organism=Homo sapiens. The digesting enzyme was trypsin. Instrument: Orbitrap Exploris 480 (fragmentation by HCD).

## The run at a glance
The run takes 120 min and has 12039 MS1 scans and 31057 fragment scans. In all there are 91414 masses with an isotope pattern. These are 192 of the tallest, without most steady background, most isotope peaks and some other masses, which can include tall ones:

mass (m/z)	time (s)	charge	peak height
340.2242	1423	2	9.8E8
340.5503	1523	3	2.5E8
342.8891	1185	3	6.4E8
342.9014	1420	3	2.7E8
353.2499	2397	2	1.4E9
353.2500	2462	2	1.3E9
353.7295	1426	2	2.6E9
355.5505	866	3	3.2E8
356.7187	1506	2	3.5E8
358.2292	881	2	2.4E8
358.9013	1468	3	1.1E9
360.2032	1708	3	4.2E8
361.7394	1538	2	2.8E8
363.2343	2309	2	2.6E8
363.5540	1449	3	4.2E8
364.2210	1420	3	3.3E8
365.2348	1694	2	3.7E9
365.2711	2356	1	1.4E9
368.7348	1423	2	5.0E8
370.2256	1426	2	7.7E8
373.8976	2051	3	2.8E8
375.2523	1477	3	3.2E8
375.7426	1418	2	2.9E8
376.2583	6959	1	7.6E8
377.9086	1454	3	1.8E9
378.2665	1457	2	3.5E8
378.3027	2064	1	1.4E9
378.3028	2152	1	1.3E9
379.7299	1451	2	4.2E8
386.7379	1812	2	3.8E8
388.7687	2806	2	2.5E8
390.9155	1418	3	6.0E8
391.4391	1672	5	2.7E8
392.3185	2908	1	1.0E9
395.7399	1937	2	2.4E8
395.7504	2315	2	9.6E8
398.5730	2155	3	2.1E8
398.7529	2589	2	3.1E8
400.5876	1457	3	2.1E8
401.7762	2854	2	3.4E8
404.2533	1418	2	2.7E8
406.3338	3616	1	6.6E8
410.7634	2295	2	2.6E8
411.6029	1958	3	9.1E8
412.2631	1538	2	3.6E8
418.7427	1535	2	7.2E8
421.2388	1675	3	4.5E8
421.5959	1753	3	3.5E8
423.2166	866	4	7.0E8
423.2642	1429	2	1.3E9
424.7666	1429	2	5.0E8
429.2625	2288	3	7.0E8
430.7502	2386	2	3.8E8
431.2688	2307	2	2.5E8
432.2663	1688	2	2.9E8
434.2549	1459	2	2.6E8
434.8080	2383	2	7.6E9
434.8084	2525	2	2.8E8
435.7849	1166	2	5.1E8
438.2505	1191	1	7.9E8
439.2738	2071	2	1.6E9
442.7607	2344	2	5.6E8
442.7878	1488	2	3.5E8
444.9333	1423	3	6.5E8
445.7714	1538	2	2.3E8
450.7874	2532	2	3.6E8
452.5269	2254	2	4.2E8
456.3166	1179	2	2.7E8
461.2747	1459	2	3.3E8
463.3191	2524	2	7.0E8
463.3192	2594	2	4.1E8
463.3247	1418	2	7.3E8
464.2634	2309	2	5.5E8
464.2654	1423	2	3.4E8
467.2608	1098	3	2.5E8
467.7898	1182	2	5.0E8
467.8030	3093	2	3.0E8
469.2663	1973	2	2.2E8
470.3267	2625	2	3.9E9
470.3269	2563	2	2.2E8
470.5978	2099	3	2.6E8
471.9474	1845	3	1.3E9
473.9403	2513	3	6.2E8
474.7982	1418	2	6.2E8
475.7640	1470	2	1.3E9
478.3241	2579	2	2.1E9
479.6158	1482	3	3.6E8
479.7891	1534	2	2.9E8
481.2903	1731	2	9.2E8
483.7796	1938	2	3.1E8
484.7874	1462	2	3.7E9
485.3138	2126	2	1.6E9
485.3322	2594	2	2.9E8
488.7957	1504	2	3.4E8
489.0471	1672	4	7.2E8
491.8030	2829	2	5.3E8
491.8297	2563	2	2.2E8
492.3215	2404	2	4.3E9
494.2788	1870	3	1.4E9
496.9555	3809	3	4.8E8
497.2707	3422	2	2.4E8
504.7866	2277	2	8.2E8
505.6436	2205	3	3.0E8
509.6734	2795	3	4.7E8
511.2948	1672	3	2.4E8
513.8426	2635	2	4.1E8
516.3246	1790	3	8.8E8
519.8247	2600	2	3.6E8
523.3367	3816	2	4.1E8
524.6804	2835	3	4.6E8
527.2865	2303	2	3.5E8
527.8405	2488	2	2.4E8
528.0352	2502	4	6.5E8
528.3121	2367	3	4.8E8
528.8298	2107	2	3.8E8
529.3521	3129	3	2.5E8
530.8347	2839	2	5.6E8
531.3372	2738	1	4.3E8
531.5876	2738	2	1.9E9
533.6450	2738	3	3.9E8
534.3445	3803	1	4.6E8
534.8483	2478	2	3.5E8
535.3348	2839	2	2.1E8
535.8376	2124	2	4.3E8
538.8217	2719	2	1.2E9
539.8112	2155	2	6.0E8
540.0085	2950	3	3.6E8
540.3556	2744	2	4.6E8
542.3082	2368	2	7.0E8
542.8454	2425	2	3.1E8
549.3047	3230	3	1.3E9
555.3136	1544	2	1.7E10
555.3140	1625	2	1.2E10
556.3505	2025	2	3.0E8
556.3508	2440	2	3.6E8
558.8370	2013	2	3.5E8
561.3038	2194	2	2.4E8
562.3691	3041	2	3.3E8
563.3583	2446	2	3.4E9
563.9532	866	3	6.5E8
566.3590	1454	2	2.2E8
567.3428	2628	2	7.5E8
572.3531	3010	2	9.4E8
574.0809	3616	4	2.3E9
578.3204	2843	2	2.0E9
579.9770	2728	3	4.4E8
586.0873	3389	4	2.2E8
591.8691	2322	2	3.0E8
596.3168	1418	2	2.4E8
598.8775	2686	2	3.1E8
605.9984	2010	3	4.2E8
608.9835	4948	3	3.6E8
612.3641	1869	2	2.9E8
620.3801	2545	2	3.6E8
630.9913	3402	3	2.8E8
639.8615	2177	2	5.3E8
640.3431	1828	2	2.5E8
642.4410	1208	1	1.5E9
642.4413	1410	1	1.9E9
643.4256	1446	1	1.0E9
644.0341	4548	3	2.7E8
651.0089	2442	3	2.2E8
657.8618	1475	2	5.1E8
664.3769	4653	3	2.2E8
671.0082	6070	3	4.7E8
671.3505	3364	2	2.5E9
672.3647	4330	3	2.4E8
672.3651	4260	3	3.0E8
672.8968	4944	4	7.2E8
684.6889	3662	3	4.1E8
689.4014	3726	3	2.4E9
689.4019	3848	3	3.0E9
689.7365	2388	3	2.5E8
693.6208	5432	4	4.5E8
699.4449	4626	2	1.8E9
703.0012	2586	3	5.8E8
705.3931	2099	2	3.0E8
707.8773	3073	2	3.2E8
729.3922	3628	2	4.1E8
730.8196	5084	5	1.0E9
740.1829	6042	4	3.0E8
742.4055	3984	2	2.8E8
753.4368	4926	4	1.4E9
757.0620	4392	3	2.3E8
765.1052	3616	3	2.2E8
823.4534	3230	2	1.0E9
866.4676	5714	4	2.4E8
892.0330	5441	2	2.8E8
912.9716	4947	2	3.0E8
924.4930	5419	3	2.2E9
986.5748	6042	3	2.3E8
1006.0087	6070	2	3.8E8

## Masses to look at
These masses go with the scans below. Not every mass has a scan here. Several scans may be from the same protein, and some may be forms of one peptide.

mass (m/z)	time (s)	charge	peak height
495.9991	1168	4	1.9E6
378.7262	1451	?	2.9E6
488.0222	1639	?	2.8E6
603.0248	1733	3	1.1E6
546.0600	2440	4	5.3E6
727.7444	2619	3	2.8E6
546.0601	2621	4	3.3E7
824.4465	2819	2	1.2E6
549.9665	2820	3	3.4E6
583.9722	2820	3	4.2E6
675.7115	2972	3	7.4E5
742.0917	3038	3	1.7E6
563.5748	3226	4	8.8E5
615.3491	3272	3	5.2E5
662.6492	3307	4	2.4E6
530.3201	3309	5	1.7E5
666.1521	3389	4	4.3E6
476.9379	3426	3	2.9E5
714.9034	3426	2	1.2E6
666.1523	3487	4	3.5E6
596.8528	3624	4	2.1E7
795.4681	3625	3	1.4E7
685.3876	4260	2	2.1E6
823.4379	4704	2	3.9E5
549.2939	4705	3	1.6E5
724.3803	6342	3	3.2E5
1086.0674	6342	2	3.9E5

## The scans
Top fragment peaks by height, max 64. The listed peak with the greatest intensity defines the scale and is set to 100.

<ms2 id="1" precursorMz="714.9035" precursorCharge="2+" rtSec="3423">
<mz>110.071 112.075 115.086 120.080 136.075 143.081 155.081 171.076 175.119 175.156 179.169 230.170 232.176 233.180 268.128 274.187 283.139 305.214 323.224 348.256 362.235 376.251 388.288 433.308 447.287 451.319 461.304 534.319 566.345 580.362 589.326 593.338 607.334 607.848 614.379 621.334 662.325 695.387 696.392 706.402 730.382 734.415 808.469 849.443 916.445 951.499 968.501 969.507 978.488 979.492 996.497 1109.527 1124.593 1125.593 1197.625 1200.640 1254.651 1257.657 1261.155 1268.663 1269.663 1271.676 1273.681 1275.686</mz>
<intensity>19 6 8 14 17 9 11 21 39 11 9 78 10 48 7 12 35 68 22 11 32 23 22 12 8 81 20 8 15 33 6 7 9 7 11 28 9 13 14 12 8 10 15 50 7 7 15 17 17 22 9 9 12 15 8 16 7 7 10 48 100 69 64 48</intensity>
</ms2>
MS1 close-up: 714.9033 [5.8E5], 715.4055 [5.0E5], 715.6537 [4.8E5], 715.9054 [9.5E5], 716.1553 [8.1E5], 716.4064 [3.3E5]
What each peak is: 451.32: y1, 580.36: y2, 695.39: y3, 808.47: y4, 968.50: y5, 362.24: b1, 461.30: b2, 621.33: b3, 734.42: b4, 849.44: b5, 978.49: b6, 433.31: a2, 593.34: a3, 305.21: intact tag, 969.51: y5+i
Peptide: (tmtpro)-GVC(cam)LN(deam)EK(tmtpro) [confident]

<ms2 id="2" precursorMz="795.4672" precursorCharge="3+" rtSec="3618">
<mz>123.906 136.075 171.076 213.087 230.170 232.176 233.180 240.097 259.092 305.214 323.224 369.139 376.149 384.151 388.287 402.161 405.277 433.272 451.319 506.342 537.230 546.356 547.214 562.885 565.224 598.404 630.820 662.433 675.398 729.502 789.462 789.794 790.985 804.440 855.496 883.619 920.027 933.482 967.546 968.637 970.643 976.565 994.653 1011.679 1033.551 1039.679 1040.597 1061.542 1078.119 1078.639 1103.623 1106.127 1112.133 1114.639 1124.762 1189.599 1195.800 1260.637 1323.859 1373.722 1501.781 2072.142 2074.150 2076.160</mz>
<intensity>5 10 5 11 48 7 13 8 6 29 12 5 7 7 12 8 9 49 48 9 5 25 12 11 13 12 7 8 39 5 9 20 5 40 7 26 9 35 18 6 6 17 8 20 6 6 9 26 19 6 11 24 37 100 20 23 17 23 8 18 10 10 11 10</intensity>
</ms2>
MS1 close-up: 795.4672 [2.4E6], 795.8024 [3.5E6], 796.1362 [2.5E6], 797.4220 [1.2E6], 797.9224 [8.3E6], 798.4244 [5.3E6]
What each peak is: 451.32: y1, 883.62: y2, 1011.68: y3, 506.34: y3^2, 1124.76: y4, 562.89: y4^2, 1195.80: y5, 598.40: y5^2, 1323.86: y6, 662.43: y6^2, 790.99: y8^2, 855.50: y9^2, 920.03: y10^2, 976.57: y11^2, 433.27: b1, 546.36: b2, 675.40: b3, 804.44: b4, 933.48: b5, 1061.54: b6, 1189.60: b7, 1260.64: b8, 1373.72: b9, 1501.78: b10, 967.55: b11^2, 994.65: y3-NH3, 405.28: a1, 1033.55: a6, 789.46: prec-H2O^3, 789.79: prec-NH3^3, 259.09: EE internal, 305.21: intact tag
Peptide: (tmtpro)-QLEEEQQALQK(tmtpro)K(tmtpro) [confident]

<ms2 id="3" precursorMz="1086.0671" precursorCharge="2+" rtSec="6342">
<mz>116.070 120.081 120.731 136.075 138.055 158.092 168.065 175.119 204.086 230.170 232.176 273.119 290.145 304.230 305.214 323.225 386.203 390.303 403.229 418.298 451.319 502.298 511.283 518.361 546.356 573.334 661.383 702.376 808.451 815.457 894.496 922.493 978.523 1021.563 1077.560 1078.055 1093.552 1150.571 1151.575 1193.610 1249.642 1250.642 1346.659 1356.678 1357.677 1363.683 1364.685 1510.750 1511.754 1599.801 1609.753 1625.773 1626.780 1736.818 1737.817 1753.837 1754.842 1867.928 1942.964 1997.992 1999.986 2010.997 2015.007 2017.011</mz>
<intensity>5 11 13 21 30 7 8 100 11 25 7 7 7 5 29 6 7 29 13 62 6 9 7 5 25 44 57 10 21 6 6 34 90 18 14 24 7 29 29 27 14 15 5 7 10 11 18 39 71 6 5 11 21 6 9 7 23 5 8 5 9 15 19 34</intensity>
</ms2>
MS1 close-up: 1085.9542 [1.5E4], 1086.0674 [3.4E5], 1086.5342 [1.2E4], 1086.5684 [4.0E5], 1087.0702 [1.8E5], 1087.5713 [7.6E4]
What each peak is: 175.12: y1, 290.15: y2, 403.23: y3, 502.30: y4, 573.33: y5, 702.38: y6, 815.46: y7, 978.52: y8, 1093.55: y9, 1150.57: y10, 1249.64: y11, 1363.68: y12, 1510.75: y13, 1625.77: y14, 1753.84: y15, 418.30: b1, 546.36: b2, 661.38: b3, 808.45: b4, 922.49: b5, 1021.56: b6, 1193.61: b8, 1356.68: b9, 158.09: y1-NH3, 273.12: y2-NH3, 386.20: y3-NH3, 1346.66: y12-NH3, 1736.82: y15-NH3, 390.30: a1, 518.36: a2, 894.50: a5, 1077.56: prec-NH3^2, 120.08: immonium F, 136.08: immonium Y, 305.21: intact tag, 1078.06: prec-NH3^2+i, 1151.58: y10+i, 1250.64: y11+i, 1357.68: b9+i, 1364.69: y12+i, 1511.75: y13+i, 1626.78: y14+i, 1737.82: y15-NH3+i
Peptide: (tmtpro)-LQDFNVGDYIEAVLDR [confident]

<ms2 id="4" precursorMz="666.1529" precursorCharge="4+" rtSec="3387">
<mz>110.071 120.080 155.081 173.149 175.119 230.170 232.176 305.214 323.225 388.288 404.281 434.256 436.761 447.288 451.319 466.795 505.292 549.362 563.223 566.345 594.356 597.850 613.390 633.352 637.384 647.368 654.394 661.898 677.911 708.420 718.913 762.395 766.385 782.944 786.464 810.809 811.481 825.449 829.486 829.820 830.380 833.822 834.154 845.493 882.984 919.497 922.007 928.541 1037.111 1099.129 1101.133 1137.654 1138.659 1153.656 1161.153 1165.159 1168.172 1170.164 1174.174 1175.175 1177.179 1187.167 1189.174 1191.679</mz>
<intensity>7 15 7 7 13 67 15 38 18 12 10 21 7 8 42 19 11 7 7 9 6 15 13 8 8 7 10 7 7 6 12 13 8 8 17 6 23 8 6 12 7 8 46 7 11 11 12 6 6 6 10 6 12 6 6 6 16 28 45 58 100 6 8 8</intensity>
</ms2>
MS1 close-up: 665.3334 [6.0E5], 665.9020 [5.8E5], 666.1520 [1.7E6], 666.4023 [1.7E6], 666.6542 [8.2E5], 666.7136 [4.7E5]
What each peak is: 451.32: y1, 549.36: y4^2, 613.39: y5^2, 677.91: y6^2, 434.26: b1, 505.29: b2, 633.35: b3, 762.40: b4, 597.85: b5^2, 654.39: b6^2, 718.91: b7^2, 782.94: b8^2, 661.90: prec-NH3^4, 305.21: intact tag
Peptide: (tmtpro)-EAQEK(tmtpro)LEQAE(me)K(tmtpro)K(tmtpro) [probable]

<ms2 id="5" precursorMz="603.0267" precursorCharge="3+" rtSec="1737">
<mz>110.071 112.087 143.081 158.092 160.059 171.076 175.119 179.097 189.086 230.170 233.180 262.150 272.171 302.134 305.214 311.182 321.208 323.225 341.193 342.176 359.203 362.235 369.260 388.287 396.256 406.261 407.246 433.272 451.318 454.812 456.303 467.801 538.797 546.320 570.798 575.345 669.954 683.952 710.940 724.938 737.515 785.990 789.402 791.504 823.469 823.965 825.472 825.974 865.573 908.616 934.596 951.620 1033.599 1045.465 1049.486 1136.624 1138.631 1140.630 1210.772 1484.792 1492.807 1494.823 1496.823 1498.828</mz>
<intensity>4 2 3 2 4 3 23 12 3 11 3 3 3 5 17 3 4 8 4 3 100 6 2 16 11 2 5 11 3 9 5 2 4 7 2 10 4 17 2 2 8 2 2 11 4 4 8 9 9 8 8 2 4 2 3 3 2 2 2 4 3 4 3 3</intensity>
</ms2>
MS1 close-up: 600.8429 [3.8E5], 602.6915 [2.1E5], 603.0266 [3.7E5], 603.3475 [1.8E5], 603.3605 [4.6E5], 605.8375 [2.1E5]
What each peak is: 175.12: y1, 262.15: y2, 359.20: y3, 791.50: y4, 396.26: y4^2, 737.52: b1, 369.26: b1^2, 865.57: b2, 724.94: b4^2, 158.09: y1-NH3, 341.19: y3-H2O, 342.18: y3-NH3, 112.09: immonium R-NH3, 305.21: intact tag
Peptide: (tmtpro)-K(tmtpro)QC(triox)K(tmtpro)PSR [probable]

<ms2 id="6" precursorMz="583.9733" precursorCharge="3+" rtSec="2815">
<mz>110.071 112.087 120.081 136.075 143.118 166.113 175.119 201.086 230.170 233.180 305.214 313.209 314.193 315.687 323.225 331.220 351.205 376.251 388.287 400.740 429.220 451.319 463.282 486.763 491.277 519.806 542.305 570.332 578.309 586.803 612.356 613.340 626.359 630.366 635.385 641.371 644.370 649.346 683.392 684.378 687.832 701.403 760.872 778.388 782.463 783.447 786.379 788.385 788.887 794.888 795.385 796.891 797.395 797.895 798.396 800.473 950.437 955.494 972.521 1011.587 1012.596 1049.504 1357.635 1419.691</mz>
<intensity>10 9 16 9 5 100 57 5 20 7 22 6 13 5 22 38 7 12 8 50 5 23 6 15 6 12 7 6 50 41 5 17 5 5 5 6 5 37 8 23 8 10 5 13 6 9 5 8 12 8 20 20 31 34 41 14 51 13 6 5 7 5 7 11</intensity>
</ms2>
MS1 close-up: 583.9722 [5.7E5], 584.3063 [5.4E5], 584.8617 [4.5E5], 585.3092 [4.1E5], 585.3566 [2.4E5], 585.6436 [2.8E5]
What each peak is: 175.12: y1, 331.22: y2, 166.11: y2^2, 630.37: y5, 315.69: y5^2, 701.40: y6, 351.21: y6^2, 800.47: y7, 400.74: y7^2, 972.52: y9, 486.76: y9^2, 586.80: y11^2, 687.83: y13^2, 376.25: b1, 463.28: b2, 578.31: b3, 649.35: b4, 778.39: b5, 950.44: b7, 1049.50: b8, 1419.69: b12, 313.21: y2-H2O, 314.19: y2-NH3, 429.22: y3-NH3, 542.31: y4-NH3, 613.34: y5-NH3, 684.38: y6-NH3, 783.45: y7-NH3, 955.49: y9-NH3, 1357.64: y13-NH3, 201.09: AE internal, 112.09: immonium R-NH3, 305.21: intact tag
Peptide: (tmtpro)-ASDAEGDVAALN(deam)RR [confident]

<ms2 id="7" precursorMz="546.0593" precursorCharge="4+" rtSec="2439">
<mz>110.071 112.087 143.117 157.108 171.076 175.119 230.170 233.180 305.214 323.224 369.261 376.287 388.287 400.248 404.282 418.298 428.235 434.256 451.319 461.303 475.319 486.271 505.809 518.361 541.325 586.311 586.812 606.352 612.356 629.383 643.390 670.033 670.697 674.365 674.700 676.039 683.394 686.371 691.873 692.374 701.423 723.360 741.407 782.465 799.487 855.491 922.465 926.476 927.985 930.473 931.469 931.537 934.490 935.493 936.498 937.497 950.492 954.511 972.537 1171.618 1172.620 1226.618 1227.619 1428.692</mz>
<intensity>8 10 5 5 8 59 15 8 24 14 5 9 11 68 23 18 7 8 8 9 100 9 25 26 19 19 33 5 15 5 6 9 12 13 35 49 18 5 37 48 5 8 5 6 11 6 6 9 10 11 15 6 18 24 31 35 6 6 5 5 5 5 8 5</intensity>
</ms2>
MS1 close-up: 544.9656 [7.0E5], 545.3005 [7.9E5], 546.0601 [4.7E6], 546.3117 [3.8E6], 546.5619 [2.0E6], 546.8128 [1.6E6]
What each peak is: 175.12: y1, 629.38: y5, 799.49: y7, 400.25: y7^2, 486.27: y9^2, 1171.62: y11, 586.31: y11^2, 369.26: b1^2, 505.81: b4^2, 541.33: b5^2, 691.87: b8^2, 741.41: b9^2, 157.11: y1-H2O, 428.24: y3-NH3, 612.36: y5-NH3, 683.39: y6-NH3, 782.47: y7-NH3, 954.51: y9-NH3, 112.09: immonium R-NH3, 305.21: intact tag, 692.37: b8^2+i, 1172.62: y11+i
Peptide: (tmtpro)-K(tmtpro)ASDAEGDVAALNRR [confident]

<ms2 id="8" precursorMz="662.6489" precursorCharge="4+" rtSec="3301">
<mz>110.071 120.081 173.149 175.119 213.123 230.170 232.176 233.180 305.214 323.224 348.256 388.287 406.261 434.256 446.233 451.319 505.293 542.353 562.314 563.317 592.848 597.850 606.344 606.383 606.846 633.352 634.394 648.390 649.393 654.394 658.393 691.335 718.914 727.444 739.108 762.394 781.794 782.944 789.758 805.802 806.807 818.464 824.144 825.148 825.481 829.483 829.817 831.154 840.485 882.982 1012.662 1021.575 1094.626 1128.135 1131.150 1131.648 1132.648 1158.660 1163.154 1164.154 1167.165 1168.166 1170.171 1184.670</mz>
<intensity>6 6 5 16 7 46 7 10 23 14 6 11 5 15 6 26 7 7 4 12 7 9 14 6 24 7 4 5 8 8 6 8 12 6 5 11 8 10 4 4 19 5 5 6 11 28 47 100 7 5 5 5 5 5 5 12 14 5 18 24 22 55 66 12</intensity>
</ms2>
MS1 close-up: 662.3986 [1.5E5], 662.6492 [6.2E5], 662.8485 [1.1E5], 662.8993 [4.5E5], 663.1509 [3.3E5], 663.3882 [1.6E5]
Against scan 4, the neutral mass is about 14.02 Da lighter. Shared peaks include that scan's b2, b3, b4, b5^2, b6^2, b7^2, b8^2 and y1. Shifted by that mass, divided by the ion's charge: that scan's y4^2 to 542.35, y5^2 to 606.38.
What each peak is: 451.32: y1, 1012.66: y3, 542.35: y4^2, 606.38: y5^2, 727.44: y7^2, 434.26: b1, 505.29: b2, 633.35: b3, 762.39: b4, 597.85: b5^2, 654.39: b6^2, 718.91: b7^2, 782.94: b8^2, 818.46: b9^2, 882.98: b10^2, 406.26: a1, 658.39: prec-NH3^4, 305.21: intact tag
Peptide: (tmtpro)-EAQEK(tmtpro)LEQAEK(tmtpro)K(tmtpro) [confident]

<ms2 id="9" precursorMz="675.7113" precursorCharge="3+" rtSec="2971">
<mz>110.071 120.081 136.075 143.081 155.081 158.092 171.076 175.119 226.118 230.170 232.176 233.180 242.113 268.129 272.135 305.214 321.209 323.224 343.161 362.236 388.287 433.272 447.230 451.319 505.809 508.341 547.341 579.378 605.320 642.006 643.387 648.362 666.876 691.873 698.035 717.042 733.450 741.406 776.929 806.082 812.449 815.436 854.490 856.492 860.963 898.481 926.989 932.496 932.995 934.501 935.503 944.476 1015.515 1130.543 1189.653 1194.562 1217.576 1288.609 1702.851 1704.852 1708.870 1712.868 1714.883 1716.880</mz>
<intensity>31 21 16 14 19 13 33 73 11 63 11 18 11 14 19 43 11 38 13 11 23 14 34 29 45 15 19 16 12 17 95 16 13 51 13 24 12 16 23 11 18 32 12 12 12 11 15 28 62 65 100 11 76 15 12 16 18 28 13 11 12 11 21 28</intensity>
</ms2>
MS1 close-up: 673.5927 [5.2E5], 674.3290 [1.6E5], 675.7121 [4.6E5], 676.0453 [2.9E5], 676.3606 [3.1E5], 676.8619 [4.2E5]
Relative to scan 7, this peptide measures about 156.10 Da lighter. Recurring here: that scan's b4^2, b8^2, b9^2 and y1. Moved by the same mass: scan 7's y7 to 643.39 (y6 here), y11 to 1015.52 (y10 here).
What each peak is: 175.12: y1, 643.39: y6, 815.44: y8, 944.48: y9, 1015.52: y10, 1130.54: y11, 1217.58: y12, 1288.61: y13, 505.81: b4^2, 691.87: b8^2, 741.41: b9^2, 776.93: b10^2, 812.45: b11^2, 158.09: y1-NH3, 272.14: y2-NH3, 343.16: GDVA internal, 305.21: intact tag
Peptide: (tmtpro)-K(tmtpro)ASDAEGDVAALNR [confident]

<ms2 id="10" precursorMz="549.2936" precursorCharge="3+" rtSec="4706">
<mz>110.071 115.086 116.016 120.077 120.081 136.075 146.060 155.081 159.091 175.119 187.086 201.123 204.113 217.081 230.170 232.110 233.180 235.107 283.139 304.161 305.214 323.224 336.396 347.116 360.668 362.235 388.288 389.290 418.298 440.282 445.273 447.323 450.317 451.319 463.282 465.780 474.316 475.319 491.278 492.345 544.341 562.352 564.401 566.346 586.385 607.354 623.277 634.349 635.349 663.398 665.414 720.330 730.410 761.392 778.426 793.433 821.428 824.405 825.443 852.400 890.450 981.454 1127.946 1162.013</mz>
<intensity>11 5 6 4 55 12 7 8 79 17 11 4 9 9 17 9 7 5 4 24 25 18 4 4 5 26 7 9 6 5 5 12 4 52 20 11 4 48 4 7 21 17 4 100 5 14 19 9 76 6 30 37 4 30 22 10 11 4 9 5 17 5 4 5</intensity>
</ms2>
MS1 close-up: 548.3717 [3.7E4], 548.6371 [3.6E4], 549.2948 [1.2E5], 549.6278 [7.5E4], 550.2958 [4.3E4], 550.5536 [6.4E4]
What each peak is: 451.32: y1, 566.35: y2, 665.41: y3, 825.44: y4, 362.24: b1, 475.32: b2, 635.35: b3, 821.43: b4, 981.45: b5, 447.32: a2, 607.35: a3, 793.43: a4, 347.12: C(cam)W internal, 159.09: immonium W, 305.21: intact tag
Peptide: (tmtpro)-GIC(cam)WC(cam)VDK(tmtpro) [confident]

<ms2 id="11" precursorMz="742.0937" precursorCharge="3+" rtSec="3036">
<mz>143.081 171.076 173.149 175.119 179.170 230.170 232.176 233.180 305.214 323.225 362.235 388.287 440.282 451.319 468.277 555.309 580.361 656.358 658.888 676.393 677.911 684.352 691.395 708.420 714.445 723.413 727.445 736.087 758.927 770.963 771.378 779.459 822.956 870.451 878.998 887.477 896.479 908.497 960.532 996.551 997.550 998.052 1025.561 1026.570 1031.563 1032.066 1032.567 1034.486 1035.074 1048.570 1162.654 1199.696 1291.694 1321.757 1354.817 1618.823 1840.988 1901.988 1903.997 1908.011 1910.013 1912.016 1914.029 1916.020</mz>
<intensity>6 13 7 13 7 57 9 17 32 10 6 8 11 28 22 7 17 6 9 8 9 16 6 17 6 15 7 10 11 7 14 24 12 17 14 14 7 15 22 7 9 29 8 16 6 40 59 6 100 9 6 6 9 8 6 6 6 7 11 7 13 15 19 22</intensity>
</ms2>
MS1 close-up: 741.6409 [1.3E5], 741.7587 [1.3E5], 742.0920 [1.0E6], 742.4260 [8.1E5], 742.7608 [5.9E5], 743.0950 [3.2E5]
What each peak is: 451.32: y1, 580.36: y2, 708.42: y3, 779.46: y4, 1354.82: y6, 677.91: y6^2, 727.45: y7^2, 770.96: y8^2, 879.00: y10^2, 468.28: b1, 555.31: b2, 684.35: b3, 771.38: b4, 870.45: b5, 723.41: b7^2, 758.93: b8^2, 822.96: b9^2, 887.48: b10^2, 691.40: y3-NH3, 440.28: a1, 656.36: a3, 736.09: prec-H2O^3, 305.21: intact tag
Peptide: (tmtpro)-YSESVK(tmtpro)E(me)AQEK(tmtpro) [probable]

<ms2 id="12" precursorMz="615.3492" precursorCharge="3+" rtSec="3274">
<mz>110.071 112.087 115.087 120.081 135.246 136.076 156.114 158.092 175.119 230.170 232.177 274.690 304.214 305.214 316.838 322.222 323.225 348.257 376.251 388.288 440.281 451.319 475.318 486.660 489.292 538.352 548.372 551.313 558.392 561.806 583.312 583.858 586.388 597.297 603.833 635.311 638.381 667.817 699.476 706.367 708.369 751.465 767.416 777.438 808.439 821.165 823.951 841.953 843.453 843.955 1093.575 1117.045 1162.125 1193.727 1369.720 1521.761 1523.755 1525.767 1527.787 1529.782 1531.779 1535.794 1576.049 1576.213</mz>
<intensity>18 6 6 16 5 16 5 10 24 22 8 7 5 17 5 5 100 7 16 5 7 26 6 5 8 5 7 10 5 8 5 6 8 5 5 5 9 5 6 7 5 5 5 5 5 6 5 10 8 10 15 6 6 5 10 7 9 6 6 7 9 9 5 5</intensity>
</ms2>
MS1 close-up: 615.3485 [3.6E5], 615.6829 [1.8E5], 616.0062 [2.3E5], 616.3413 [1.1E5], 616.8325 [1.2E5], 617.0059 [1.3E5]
What each peak is: 451.32: y1, 304.21: y2^2, 1093.58: y6, 603.83: y7^2, 1369.72: y8, 376.25: b1, 475.32: b2, 638.38: b3, 751.47: b4, 348.26: a1, 112.09: immonium R-NH3, 136.08: immonium Y, 305.21: intact tag
Peptide: (tmtpro)-AVYLPNC(cam)DRK(tmtpro) [confident]

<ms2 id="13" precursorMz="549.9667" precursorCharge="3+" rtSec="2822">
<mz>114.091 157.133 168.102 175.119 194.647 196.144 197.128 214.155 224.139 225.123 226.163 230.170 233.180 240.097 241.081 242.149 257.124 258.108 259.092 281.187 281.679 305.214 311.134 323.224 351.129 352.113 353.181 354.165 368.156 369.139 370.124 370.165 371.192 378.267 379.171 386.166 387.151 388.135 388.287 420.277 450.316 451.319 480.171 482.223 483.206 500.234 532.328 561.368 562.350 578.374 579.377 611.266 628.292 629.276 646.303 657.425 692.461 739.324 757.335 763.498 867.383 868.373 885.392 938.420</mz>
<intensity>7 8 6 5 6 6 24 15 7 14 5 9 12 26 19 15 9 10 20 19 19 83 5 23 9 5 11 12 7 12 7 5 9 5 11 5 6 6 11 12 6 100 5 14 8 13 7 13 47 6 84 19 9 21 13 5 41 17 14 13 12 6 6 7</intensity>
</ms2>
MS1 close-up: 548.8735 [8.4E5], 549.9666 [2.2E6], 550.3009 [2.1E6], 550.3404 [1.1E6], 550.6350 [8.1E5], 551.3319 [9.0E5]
What each peak is: 451.32: y1, 226.16: y1^2, 579.38: y2, 692.46: y3, 763.50: y4, 242.15: b2, 371.19: b3, 500.23: b4, 629.28: b5, 757.34: b6, 885.39: b7, 561.37: y2-H2O, 562.35: y2-NH3, 281.68: y2-NH3^2, 224.14: b2-H2O, 225.12: b2-NH3, 353.18: b3-H2O, 354.17: b3-NH3, 482.22: b4-H2O, 483.21: b4-NH3, 611.27: b5-H2O, 739.32: b6-H2O, 867.38: b7-H2O, 868.37: b7-NH3, 938.42: b8-H2O, 214.16: a2, 240.10: EQ-H2O internal, 241.08: EE-H2O internal, 257.12: QQ internal, 258.11: EQ internal, 259.09: EE internal, 368.16: EQQ-H2O internal, 369.14: EEQ-H2O internal, 370.12: EEE-H2O internal, 386.17: EQQ internal, 387.15: EEQ internal, 388.14: EEE internal, 305.21: intact tag
Peptide: QLEEEQQALQK(tmtpro) [confident]

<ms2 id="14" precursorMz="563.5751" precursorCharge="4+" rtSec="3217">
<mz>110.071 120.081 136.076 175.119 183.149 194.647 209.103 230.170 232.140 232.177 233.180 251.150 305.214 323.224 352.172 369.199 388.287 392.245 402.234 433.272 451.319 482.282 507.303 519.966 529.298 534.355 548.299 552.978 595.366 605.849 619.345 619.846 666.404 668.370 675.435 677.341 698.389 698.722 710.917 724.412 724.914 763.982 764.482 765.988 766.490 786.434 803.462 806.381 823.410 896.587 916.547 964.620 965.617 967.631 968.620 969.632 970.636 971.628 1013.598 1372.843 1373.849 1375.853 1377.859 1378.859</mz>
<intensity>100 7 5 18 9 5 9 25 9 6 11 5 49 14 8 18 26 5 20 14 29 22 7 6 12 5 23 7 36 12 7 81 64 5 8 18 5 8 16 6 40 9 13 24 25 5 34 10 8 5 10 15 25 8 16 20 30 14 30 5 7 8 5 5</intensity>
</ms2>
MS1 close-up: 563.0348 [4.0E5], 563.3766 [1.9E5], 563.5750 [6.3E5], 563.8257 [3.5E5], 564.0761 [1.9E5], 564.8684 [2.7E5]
What each peak is: 175.12: y1, 232.14: y2, 369.20: y3, 482.28: y4, 595.37: y5, 666.40: y6, 803.46: y7, 402.23: y7^2, 916.55: y8, 1013.60: y9, 507.30: y9^2, 433.27: b1, 548.30: b2, 677.34: b3, 806.38: b4, 619.85: b5^2, 668.37: b6^2, 724.91: b7^2, 529.30: b8^3, 552.98: b9^3, 352.17: y3-NH3, 786.43: y7-NH3, 209.10: HA internal, 251.15: LH internal, 110.07: immonium H, 305.21: intact tag
Peptide: (tmtpro)-QDEEK(tmtpro)PLHALLHGR [confident]

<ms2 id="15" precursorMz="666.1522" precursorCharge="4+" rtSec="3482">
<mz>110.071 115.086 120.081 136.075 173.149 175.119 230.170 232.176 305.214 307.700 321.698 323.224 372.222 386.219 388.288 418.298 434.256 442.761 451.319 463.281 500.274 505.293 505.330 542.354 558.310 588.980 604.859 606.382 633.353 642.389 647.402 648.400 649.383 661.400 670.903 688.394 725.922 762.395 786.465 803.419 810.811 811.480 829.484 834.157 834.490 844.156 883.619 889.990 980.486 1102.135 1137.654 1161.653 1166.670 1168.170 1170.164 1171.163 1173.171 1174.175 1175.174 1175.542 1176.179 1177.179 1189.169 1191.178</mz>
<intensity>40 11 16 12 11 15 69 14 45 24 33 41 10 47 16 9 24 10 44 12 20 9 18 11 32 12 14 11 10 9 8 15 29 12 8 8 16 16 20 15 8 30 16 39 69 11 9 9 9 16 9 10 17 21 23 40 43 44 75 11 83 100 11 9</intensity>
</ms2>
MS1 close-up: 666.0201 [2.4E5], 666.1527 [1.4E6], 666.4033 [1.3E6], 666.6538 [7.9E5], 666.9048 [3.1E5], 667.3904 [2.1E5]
What each peak is: 451.32: y1, 883.62: y2, 542.35: y4^2, 606.38: y5^2, 670.90: y6^2, 434.26: b1, 505.29: b2, 633.35: b3, 604.86: b5^2, 661.40: b6^2, 725.92: b7^2, 889.99: b10^2, 305.21: intact tag
Peptide: (tmtpro)-EAQE(me)K(tmtpro)LEQAEK(tmtpro)K(tmtpro) [possible]

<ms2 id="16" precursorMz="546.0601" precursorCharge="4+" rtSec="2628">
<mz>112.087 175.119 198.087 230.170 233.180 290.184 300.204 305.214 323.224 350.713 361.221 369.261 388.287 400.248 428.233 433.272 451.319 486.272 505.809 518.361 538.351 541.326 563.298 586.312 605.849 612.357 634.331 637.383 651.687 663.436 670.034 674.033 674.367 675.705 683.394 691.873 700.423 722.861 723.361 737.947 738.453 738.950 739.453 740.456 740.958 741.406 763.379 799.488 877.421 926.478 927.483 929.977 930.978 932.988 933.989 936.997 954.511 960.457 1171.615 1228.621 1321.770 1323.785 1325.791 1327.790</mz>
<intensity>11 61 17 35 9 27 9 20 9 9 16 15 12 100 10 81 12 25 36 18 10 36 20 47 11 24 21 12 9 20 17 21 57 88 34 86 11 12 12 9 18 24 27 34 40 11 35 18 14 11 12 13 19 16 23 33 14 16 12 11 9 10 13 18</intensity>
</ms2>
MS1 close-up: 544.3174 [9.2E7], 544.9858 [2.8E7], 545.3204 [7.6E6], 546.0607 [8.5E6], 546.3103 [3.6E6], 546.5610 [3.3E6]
The same precursor as scan 7, but 3 min later. Recurring here: scan 7's b8^2, b9^2, y1, y7, y7^2, y9^2, y11 and y11^2.
What each peak is: 175.12: y1, 700.42: y6, 350.71: y6^2, 799.49: y7, 400.25: y7^2, 486.27: y9^2, 1171.62: y11, 586.31: y11^2, 722.86: y14^2, 369.26: b1^2, 505.81: b4^2, 541.33: b5^2, 605.85: b6^2, 691.87: b8^2, 741.41: b9^2, 428.23: y3-NH3, 612.36: y5-NH3, 683.39: y6-NH3, 954.51: y9-NH3, 112.09: immonium R-NH3, 305.21: intact tag, 723.36: y14^2+i
Peptide: (tmtpro)-K(tmtpro)ASDAEGDVAALNRR [confident]

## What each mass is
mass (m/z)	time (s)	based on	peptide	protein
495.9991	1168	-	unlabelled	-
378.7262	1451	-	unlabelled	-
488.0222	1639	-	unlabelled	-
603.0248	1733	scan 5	(tmtpro)-K(tmtpro)QC(triox)K(tmtpro)PSR	IGFBP5
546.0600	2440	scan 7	(tmtpro)-K(tmtpro)ASDAEGDVAALNRR	a variant or close relative of TPM2
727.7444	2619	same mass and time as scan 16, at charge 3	(tmtpro)-K(tmtpro)ASDAEGDVAALNRR	a variant or close relative of TPM2
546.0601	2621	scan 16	(tmtpro)-K(tmtpro)ASDAEGDVAALNRR	a variant or close relative of TPM2
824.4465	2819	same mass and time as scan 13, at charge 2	QLEEEQQALQK(tmtpro)	TPM2
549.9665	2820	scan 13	QLEEEQQALQK(tmtpro)	TPM2
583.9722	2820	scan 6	(tmtpro)-ASDAEGDVAALN(deam)RR	a variant or close relative of TPM2
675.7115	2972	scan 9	(tmtpro)-K(tmtpro)ASDAEGDVAALNR	a variant or close relative of TPM2
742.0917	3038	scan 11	(tmtpro)-YSESVK(tmtpro)E(me)AQEK(tmtpro)	TPM2
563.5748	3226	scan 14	(tmtpro)-QDEEK(tmtpro)PLHALLHGR	IGFBP5
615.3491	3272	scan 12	(tmtpro)-AVYLPNC(cam)DRK(tmtpro)	IGFBP5
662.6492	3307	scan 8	(tmtpro)-EAQEK(tmtpro)LEQAEK(tmtpro)K(tmtpro)	TPM2
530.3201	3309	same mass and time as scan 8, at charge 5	(tmtpro)-EAQEK(tmtpro)LEQAEK(tmtpro)K(tmtpro)	TPM2
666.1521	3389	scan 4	(tmtpro)-EAQEK(tmtpro)LEQAE(me)K(tmtpro)K(tmtpro)	TPM2
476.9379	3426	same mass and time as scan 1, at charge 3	(tmtpro)-GVC(cam)LN(deam)EK(tmtpro)	IGFBP5
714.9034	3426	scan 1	(tmtpro)-GVC(cam)LN(deam)EK(tmtpro)	IGFBP5
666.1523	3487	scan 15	(tmtpro)-EAQE(me)K(tmtpro)LEQAEK(tmtpro)K(tmtpro) (only a guess)	TPM2, if the peptide is right
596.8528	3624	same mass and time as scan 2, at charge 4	(tmtpro)-QLEEEQQALQK(tmtpro)K(tmtpro)	TPM2
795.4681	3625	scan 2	(tmtpro)-QLEEEQQALQK(tmtpro)K(tmtpro)	TPM2
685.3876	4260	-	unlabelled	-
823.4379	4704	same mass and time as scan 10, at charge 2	(tmtpro)-GIC(cam)WC(cam)VDK(tmtpro)	IGFBP5
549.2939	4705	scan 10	(tmtpro)-GIC(cam)WC(cam)VDK(tmtpro)	IGFBP5
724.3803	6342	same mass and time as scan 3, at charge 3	(tmtpro)-LQDFNVGDYIEAVLDR	PYGB
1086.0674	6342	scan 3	(tmtpro)-LQDFNVGDYIEAVLDR	PYGB

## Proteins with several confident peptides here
- Scans 1, 5, 10, 12 and 14: 5 peptides of Insulin-like growth factor-binding protein 5 (IGFBP5, P24593). These scans cover residues 84-104, 213-222, 228-234 and 239-246 of its 272 residues.
- Scans 2, 4, 6, 7, 8, 9, 11, 13 and 16: 7 peptides of Tropomyosin beta chain (TPM2, P07951) or of its close relatives. Scan 15 may belong here too.